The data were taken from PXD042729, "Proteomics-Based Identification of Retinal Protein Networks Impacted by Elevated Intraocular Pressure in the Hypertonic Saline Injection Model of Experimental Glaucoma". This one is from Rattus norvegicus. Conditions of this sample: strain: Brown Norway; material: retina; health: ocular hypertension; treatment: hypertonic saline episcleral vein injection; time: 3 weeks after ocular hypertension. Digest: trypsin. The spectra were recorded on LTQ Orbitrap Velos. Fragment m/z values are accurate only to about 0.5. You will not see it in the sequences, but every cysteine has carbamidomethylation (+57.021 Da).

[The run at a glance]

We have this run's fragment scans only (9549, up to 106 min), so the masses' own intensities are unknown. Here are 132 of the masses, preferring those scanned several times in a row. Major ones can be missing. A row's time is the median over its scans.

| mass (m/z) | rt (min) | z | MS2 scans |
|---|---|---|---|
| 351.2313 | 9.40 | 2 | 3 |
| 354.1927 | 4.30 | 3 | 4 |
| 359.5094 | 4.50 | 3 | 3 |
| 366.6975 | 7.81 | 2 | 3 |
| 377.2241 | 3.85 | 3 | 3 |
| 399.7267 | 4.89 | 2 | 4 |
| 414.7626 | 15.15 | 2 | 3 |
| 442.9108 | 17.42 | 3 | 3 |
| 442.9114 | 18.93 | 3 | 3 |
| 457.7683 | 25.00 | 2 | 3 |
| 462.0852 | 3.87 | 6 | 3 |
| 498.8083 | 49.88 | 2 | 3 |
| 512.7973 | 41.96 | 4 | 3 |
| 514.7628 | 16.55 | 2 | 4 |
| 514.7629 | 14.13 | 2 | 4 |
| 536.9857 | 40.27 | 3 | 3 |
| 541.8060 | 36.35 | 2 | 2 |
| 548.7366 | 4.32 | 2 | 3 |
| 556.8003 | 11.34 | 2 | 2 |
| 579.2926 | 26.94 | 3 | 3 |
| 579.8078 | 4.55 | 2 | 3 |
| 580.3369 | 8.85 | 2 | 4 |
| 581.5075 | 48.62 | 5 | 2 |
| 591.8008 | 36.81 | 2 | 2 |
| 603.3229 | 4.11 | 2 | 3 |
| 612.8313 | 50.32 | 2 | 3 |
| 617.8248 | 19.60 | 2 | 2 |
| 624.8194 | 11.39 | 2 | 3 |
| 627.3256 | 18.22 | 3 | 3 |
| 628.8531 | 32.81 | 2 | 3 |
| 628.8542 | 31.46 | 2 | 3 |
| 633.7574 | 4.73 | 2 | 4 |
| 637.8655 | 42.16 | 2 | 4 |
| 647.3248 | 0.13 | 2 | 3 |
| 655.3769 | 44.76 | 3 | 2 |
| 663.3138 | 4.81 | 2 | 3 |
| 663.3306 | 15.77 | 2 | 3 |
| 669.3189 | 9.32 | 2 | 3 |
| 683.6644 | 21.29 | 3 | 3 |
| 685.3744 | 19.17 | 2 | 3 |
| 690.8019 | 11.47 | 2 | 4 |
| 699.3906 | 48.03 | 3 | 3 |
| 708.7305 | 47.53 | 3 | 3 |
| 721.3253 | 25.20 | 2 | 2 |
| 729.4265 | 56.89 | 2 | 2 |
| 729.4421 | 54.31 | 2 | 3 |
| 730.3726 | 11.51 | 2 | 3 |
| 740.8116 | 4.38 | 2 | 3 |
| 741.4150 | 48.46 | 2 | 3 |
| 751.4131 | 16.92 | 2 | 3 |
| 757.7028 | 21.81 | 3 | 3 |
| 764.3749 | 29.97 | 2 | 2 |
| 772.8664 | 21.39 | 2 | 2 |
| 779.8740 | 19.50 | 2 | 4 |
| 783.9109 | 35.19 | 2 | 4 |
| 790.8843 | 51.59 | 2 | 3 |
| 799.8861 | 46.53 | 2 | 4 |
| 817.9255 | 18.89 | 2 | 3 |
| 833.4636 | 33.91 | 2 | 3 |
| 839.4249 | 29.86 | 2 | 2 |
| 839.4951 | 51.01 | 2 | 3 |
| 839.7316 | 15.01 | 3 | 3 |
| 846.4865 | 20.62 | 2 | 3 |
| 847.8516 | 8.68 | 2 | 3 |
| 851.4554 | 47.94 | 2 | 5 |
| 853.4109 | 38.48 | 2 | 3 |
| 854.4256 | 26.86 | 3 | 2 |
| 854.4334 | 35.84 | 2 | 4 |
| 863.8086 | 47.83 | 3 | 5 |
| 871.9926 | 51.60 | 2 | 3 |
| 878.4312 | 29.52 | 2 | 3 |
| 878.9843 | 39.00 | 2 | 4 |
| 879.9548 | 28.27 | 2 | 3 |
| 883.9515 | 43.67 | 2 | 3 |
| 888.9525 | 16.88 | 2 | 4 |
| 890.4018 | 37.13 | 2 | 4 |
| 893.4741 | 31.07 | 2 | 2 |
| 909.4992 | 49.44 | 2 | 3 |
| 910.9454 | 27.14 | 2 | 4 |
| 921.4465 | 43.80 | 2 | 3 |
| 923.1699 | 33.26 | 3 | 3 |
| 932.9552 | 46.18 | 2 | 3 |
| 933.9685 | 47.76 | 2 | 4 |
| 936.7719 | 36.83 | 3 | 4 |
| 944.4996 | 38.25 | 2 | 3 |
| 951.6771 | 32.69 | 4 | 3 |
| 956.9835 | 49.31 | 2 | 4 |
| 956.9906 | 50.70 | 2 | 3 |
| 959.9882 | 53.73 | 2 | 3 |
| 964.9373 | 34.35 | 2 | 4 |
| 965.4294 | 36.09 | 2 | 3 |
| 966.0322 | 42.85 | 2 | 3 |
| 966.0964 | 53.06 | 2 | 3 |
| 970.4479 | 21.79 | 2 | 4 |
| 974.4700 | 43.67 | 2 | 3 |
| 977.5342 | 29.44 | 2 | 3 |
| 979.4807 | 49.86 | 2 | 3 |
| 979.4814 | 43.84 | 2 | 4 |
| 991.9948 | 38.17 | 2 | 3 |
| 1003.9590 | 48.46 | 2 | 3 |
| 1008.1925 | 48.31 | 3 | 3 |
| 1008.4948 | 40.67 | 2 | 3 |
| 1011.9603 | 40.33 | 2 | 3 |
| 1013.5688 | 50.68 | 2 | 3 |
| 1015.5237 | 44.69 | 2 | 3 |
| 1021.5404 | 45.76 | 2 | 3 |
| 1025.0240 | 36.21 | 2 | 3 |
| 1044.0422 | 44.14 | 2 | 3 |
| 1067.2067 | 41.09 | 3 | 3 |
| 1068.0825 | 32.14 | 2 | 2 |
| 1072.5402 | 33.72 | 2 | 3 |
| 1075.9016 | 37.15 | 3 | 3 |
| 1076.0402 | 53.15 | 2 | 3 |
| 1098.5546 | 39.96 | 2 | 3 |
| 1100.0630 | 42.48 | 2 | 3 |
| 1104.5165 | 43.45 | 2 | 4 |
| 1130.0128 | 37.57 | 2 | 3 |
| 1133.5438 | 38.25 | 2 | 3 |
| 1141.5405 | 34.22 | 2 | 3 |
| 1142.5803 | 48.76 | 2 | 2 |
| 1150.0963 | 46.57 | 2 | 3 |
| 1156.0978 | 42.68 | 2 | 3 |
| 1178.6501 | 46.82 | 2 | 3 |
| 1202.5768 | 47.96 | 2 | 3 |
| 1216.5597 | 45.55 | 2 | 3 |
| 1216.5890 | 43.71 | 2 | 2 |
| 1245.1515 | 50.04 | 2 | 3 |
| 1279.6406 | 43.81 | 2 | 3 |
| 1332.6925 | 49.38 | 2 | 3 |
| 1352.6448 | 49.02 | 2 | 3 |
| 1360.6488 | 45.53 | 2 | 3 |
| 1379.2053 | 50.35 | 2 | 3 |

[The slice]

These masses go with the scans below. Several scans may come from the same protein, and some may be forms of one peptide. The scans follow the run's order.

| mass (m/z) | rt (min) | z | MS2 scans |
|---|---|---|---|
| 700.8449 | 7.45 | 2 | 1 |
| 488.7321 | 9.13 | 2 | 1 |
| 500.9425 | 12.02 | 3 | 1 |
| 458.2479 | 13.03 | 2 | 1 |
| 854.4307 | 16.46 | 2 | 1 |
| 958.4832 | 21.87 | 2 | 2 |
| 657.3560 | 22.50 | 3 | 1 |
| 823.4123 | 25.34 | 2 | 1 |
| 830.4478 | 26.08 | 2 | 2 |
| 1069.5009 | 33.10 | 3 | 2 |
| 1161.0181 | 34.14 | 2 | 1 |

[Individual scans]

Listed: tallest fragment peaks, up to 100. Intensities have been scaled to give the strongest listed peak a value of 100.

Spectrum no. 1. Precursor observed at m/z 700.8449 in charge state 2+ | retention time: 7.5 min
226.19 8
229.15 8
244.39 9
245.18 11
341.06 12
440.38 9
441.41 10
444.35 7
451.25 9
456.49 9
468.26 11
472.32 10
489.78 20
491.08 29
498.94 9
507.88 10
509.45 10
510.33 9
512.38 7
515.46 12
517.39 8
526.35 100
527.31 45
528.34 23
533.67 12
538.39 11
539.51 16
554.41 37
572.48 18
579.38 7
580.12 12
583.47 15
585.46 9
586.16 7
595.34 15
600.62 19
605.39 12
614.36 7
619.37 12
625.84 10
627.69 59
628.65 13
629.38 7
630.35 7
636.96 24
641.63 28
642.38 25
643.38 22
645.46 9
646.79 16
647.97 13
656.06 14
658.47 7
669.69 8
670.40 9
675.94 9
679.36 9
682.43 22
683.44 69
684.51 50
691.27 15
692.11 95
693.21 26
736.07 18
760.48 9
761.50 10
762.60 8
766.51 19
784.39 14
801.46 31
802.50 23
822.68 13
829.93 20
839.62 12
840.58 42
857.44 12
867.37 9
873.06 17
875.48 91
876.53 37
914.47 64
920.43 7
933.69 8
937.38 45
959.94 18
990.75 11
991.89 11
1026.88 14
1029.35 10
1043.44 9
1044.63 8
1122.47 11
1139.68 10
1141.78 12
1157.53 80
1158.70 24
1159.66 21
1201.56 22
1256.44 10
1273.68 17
Ions assigned:
ion	m/z
y(2)-H2O	226.19
a(3)	229.15
y(6)	526.35
y(6) isotope	527.31
b(12)++	579.38
y(13)++	636.96
p-H2O++	692.11
b(7)	760.48
y(8)-NH3	784.39
y(8)	801.46
b(8)-H2O	857.44
b(8)	875.48
b(8) isotope	876.53
y(9)	914.47
y(10)	1043.44
b(12)	1157.53
b(12) isotope	1158.70
y(12)	1201.56
Likeliest peptide: KAGTEICN(+0.98)GGPAPK
Match probability: 99%
Other candidates: none in contention

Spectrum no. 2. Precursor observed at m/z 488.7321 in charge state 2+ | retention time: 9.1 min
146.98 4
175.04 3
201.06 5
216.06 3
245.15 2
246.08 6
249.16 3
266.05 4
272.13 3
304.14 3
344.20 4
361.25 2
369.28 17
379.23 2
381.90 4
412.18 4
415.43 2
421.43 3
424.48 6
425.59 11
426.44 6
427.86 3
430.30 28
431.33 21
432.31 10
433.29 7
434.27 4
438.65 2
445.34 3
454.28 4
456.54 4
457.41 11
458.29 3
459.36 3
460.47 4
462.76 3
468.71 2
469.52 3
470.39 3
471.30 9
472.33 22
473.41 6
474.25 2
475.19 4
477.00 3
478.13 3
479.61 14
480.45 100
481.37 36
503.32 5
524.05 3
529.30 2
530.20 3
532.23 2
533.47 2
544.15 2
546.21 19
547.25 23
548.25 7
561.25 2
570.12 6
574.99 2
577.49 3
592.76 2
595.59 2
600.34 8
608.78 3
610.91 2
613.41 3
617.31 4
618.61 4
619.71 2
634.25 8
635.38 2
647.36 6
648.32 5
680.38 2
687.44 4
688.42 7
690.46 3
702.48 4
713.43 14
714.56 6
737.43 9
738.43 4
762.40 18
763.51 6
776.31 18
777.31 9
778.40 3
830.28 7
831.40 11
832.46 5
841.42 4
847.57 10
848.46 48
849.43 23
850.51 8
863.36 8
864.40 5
Ions assigned: -
Likeliest peptide: unidentified

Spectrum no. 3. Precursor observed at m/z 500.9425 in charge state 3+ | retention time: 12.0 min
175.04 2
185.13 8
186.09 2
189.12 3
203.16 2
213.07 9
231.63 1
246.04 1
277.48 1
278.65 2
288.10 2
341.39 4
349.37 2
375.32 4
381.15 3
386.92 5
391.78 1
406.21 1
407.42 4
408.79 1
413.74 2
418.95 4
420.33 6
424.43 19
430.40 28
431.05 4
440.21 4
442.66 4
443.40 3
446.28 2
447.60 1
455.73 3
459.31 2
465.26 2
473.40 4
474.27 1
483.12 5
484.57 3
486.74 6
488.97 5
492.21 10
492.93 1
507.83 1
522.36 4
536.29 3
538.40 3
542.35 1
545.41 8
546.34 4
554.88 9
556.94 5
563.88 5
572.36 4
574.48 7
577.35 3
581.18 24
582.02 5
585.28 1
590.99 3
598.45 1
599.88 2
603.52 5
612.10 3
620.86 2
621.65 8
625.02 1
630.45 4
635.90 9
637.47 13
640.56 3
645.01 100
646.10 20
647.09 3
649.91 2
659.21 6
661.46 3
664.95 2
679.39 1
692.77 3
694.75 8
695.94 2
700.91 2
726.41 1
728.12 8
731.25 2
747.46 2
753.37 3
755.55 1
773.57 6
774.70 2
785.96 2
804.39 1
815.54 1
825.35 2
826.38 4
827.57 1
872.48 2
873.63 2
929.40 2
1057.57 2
Ions assigned:
ion	m/z
y(1)	175.04
a(2)	185.13
b(2)	213.07
y(3)	375.32
y(11)-H2O+++	424.43
y(11)+++	430.40
y(4)	446.28
y(9)++	545.41
b(10)-H2O++	554.88
b(10)++	563.88
y(5)	574.48
y(10)++	581.18
y(11)-H2O++	635.90
y(11)++	645.01
b(7)	826.38
b(7) isotope	827.57
Likeliest peptide: LVQAERETQASLR
Match probability: 99%
Other candidates: none in contention

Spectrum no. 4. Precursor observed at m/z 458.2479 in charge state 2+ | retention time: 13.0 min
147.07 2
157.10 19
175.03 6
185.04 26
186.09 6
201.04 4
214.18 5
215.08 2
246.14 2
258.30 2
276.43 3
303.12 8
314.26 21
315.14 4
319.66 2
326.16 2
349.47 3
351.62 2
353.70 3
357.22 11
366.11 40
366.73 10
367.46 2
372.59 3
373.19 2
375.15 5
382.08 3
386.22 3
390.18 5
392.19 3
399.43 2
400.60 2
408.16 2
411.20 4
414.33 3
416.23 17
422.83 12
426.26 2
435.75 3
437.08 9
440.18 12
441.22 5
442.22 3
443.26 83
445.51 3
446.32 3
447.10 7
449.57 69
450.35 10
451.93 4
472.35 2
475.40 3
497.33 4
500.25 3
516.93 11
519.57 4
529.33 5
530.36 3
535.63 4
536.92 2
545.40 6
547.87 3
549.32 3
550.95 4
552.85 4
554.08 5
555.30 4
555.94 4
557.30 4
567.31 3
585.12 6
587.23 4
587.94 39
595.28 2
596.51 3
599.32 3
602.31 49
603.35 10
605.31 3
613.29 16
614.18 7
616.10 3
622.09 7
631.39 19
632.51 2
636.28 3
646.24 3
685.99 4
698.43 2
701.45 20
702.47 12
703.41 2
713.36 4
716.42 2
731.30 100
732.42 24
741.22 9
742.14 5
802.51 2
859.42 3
Ions assigned:
ion	m/z
a(2) or y(1)-H2O	157.10
y(1)	175.03
b(2)	185.04
y(2)	303.12
b(3)	314.26
y(6)-H2O++	357.22
y(6)++	366.11
y(3)	416.23
y(7)++	422.83
p-H2O++	449.57
b(5)	500.25
b(6)-H2O	595.28
y(5)	602.31
y(5) isotope	603.35
b(6)	613.29
b(6) isotope	614.18
y(6)	731.30
y(6) isotope	732.42
b(7)	741.22
b(7) isotope	742.14
Likeliest peptide: ALEGELQR
Match probability: 99%
Other candidates: none in contention

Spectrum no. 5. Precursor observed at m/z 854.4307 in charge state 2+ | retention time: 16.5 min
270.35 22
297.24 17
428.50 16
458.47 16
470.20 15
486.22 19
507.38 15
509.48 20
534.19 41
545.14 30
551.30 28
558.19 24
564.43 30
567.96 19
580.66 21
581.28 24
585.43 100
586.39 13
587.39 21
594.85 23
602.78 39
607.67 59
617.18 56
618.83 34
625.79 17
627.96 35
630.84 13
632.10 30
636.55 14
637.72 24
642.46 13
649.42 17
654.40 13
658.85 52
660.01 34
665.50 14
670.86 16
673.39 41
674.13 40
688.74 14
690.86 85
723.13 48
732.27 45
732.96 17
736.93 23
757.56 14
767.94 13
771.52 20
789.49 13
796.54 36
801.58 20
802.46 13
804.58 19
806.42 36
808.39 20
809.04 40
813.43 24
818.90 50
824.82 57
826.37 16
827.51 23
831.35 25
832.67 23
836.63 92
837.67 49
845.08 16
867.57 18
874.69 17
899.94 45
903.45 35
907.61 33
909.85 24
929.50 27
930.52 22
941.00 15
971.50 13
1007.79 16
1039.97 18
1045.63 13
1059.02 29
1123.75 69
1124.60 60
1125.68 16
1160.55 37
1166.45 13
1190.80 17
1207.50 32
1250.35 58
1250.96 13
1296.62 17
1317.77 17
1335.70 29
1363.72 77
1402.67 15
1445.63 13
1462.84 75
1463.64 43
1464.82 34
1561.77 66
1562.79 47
Ions assigned:
ion	m/z
b(2)	270.35
y(4)	458.47
b(4)	470.20
b(5)	585.43
b(5) isotope	586.39
b(6)-H2O	654.40
b(7)	801.58
y(7)	806.42
y(8)	907.61
b(9)-H2O	971.50
y(10)	1123.75
y(10) isotope	1124.60
b(12)	1363.72
b(13)	1462.84
b(14)	1561.77
b(14) isotope	1562.79
Likeliest peptide: IRAEDSETSTCIVVK
Match probability: 99%
Other candidates: none in contention

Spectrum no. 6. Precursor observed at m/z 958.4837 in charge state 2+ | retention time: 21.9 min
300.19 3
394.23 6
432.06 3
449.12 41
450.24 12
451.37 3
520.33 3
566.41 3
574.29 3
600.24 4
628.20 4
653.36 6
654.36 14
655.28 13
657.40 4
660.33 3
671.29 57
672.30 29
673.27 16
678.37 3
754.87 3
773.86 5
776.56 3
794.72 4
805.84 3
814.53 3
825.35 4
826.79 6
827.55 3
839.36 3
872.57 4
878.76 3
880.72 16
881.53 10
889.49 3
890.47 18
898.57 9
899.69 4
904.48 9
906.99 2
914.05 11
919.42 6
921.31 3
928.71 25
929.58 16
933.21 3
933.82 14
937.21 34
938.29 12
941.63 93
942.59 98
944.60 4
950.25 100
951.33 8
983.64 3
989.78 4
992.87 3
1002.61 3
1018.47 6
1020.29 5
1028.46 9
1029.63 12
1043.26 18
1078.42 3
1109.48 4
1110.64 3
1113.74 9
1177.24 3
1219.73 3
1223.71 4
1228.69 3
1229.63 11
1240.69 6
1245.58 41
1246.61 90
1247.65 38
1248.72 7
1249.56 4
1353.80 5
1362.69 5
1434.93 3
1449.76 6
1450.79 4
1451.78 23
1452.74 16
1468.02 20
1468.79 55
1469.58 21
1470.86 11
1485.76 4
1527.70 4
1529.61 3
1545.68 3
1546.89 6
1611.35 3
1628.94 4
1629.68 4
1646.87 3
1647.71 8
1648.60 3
Ions assigned:
ion	m/z
y(3)-NH3	432.06
y(3)	449.12
y(3) isotope	450.24
b(6)-H2O	653.36
b(6)-NH3	654.36
y(5)-NH3	660.33
b(6)	671.29
b(6) isotope	672.30
y(7)	889.49
b(8)	898.57
b(8) isotope	899.69
p-NH3++	950.25
y(8)	1018.47
y(10)-NH3	1228.69
y(10)	1245.58
b(13)-H2O	1449.76
y(13)-NH3	1527.70
Likeliest peptide: NRTPSDVKELVLDNCR
Match probability: 90%
Other candidates: none in contention

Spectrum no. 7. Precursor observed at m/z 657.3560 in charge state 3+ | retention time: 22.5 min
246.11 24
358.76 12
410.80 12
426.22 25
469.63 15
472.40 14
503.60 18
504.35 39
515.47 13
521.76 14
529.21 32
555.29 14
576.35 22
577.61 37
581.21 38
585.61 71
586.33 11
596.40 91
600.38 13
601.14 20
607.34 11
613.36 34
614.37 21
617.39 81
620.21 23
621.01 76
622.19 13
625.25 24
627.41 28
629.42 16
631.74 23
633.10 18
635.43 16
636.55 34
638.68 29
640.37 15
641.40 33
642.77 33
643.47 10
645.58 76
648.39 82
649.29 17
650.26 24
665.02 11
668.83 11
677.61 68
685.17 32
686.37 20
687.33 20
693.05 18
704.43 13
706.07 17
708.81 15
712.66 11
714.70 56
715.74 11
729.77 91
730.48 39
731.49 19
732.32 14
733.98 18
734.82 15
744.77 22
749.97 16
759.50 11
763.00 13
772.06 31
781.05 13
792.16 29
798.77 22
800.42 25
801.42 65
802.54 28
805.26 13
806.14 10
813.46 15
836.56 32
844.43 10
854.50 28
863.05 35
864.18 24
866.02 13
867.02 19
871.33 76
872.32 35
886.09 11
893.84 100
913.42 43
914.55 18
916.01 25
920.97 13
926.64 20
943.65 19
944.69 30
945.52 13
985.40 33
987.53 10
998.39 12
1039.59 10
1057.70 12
Ions assigned:
ion	m/z
y(2)	246.11
y(4)	504.35
b(9)++	529.21
b(10)++	585.61
y(15)+++	596.40
y(5)	617.39
b(11)++	621.01
b(12)++	677.61
y(12)++	714.70
y(6)	730.48
y(6) isotope	731.49
b(13)++	733.98
y(13)++	772.06
b(14)++	798.77
b(7)	800.42
y(7)	801.42
y(7) isotope	802.54
y(14)++	836.56
b(15)++	863.05
y(15)++	893.84
Likeliest peptide: LANEDKEQKLALLEEAR
Match probability: 99%
Other candidates: none in contention

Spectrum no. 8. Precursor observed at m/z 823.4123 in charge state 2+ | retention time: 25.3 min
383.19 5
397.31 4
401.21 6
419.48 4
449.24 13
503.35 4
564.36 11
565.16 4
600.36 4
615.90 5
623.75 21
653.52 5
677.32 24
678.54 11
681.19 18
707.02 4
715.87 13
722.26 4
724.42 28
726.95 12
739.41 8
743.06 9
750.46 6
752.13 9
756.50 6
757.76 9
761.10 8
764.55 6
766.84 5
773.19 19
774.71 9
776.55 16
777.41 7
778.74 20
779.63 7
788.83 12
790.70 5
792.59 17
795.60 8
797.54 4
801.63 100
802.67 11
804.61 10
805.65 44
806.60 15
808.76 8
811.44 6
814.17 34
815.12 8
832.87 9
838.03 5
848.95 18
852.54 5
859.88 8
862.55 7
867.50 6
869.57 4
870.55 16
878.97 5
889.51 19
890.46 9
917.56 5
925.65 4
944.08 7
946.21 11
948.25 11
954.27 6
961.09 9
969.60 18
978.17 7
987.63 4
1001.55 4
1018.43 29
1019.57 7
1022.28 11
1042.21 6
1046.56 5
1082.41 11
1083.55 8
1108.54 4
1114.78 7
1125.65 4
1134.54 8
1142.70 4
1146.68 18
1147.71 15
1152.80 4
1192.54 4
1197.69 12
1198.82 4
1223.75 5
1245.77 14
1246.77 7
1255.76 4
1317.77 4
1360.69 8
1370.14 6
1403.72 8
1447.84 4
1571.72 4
Against scan 6, this peptide measures about 270.14 Da lighter. The peaks in common include that scan's y(3), y(7), y(8) and y(10). Shifted by that mass: scan 6's b(6) to 401.21 (b(4) here).
Ions assigned:
ion	m/z
b(4)-H2O	383.19
b(4)	401.21
y(3)	449.24
y(4)	564.36
y(4) isotope	565.16
a(6)	600.36
y(5)	677.32
y(11)++	681.19
y(12)++	724.42
b(7)-H2O	739.41
y(13)++	773.19
y(6)	776.55
y(6) isotope	777.41
p-H2O++	814.17
b(8)-H2O	852.54
b(8)	870.55
y(7)	889.51
y(7) isotope	890.46
b(9)	969.60
y(8)-NH3	1001.55
y(8)	1018.43
y(8) isotope	1019.57
y(9)	1146.68
y(9) isotope	1147.71
b(11)	1197.69
b(11) isotope	1198.82
y(10)	1245.77
y(10) isotope	1246.77
y(11)	1360.69
y(12)	1447.84
Likeliest peptide: TPSDVKELVLDNCR
Match probability: 99%
Other candidates: none in contention

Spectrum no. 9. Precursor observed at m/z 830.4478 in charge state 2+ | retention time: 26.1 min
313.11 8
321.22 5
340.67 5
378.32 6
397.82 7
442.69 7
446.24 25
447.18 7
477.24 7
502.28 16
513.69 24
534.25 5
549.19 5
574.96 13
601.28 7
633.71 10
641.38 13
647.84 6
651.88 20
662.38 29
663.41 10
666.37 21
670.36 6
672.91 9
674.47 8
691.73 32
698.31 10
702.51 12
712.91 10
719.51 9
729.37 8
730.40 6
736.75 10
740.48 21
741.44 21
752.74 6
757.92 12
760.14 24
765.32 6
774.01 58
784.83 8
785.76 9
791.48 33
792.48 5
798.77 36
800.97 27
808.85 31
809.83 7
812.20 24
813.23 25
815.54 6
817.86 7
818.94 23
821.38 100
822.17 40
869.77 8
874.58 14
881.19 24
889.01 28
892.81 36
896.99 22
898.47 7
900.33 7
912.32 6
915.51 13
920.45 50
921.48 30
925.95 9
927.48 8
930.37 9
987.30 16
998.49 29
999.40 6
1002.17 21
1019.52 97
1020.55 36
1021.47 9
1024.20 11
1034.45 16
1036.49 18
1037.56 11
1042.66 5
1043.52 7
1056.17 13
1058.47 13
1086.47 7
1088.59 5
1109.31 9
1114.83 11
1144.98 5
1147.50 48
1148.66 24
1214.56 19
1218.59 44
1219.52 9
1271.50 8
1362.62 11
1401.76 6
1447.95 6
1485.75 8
Ions assigned:
ion	m/z
y(4)	446.24
y(4) isotope	447.18
b(7)	641.38
y(6)	662.38
y(6) isotope	663.41
y(12)++	666.37
b(8)	740.48
y(15)++	774.01
y(7)	791.48
y(7) isotope	792.48
p-H2O++	821.38
y(8)	920.45
y(8) isotope	921.48
b(10)	998.49
b(10) isotope	999.40
y(9)	1019.52
y(9) isotope	1020.55
y(10)	1147.50
y(10) isotope	1148.66
b(12)	1214.56
y(11)	1218.59
y(11) isotope	1219.52
b(13)	1271.50
b(15)	1485.75
Likeliest peptide: LSGALAKVEESEGTLR
Match probability: 99%
Other candidates: none in contention

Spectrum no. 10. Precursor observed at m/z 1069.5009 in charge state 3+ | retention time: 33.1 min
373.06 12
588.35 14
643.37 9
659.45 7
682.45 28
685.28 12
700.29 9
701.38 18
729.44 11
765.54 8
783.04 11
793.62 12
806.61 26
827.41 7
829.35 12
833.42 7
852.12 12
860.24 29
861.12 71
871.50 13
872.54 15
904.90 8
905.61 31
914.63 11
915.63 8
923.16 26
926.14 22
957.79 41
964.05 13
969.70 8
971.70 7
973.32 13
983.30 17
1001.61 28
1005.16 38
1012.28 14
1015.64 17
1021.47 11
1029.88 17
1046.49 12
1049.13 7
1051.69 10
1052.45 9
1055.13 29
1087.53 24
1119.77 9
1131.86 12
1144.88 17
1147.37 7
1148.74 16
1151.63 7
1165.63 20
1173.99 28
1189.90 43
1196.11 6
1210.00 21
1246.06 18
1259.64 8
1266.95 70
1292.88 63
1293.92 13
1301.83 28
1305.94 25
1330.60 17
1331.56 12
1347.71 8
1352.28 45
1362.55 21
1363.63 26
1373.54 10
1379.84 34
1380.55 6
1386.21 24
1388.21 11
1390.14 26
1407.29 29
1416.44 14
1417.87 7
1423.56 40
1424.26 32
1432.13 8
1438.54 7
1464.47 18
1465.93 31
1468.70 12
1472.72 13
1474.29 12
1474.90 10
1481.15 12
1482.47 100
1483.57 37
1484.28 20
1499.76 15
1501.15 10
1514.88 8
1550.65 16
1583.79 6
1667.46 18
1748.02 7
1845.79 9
Ions assigned:
ion	m/z
y(5)	588.35
y(6)	701.38
y(20)+++	783.04
b(21)+++	793.62
y(7)	829.35
a(8)	833.42
b(8)	861.12
y(16)-H2O++	905.61
b(16)++	923.16
y(24)+++	926.14
b(17)++ or b(9)-NH3	973.32
y(9)	1001.61
b(18)++ or y(27)-H2O+++	1029.88
b(10)-NH3	1087.53
y(10)	1148.74
y(20)++	1173.99
b(21)++	1189.90
y(23)++	1330.60
b(12)-NH3 or y(12)	1362.55
y(24)++	1388.21
b(24)++	1390.14
y(25)++	1423.56
b(26)++	1482.47
y(13)	1499.76
Likeliest peptide: TCVADENAENCDKSIHTLFGDKLCAIPK
Match probability: 99%
Other candidates: none in contention

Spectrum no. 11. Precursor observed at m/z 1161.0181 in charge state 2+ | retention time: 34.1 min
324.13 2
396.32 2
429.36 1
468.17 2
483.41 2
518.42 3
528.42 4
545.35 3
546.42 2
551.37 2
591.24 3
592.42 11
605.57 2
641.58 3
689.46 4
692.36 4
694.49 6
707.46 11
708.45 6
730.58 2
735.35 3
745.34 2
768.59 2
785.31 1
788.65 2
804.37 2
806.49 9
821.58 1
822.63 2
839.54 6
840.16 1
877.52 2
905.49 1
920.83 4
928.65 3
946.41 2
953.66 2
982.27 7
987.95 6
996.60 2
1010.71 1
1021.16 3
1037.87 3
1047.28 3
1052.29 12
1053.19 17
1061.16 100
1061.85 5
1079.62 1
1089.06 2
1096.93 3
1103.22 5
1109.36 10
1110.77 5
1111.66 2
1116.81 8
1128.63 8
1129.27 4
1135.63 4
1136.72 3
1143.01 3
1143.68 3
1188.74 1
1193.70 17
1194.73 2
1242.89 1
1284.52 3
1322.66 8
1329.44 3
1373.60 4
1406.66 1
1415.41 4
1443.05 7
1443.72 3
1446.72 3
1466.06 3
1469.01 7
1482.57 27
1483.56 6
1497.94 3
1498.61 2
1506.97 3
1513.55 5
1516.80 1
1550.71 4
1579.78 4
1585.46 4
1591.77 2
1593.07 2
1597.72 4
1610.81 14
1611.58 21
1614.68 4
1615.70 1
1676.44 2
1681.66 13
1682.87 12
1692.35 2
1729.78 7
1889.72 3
Ions assigned:
ion	m/z
y(5)	592.42
y(6)-H2O	689.46
b(7)-NH3	694.49
y(6)	707.46
y(6) isotope	708.45
y(7)	806.49
b(9)	839.54
y(20)-H2O++	1052.29
y(20)++	1061.16
y(9)	1079.62
b(11)	1128.63
y(11)	1193.70
y(11) isotope	1194.73
y(12)	1322.66
y(13)	1482.57
y(13) isotope	1483.56
b(16)-NH3	1597.72
y(15)	1610.81
y(16)	1681.66
b(17)	1729.78
Likeliest peptide: LSPENVAGACEGGCLVDCGSLR
Match probability: 99%
Other candidates: none in contention

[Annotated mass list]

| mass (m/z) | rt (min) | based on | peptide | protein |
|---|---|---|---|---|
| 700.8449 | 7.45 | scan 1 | KAGTEICN(+0.98)GGPAPK | Pde6b |
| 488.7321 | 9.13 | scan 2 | unknown | - |
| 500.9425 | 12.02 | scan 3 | LVQAERETQASLR | Crocc |
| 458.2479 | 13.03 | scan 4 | ALEGELQR | Crocc |
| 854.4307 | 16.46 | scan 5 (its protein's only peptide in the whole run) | IRAEDSETSTCIVVK | Prepl (rests on one peptide) |
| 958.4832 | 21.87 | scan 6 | NRTPSDVKELVLDNCR | Anp32a |
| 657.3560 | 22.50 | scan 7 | LANEDKEQKLALLEEAR | Crocc |
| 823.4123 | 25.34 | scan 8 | TPSDVKELVLDNCR | Anp32a |
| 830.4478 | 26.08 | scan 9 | LSGALAKVEESEGTLR | Crocc |
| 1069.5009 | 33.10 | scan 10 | TCVADENAENCDKSIHTLFGDKLCAIPK | Alb |
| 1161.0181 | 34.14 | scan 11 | LSPENVAGACEGGCLVDCGSLR | Pde6b |

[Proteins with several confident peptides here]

- Scans 1 and 11: 2 peptides of Phosphodiesterase (Pde6b, A6KPF9). These scans cover residues 27-48 and 836-849 of its 856 residues.
- Scans 3, 4, 7 and 9: 4 peptides of Ciliary rootlet coiled-coil, rootletin (Crocc, A0A8I5ZM97). These scans cover residues 975-987, 1240-1256, 1654-1661 and 1704-1719 of its 1986 residues.
- Scans 6 and 8: 2 peptides of Acidic leucine-rich nuclear phosphoprotein 32 family member A (Anp32a, P49911). These scans cover residues 13-28 of its 247 residues.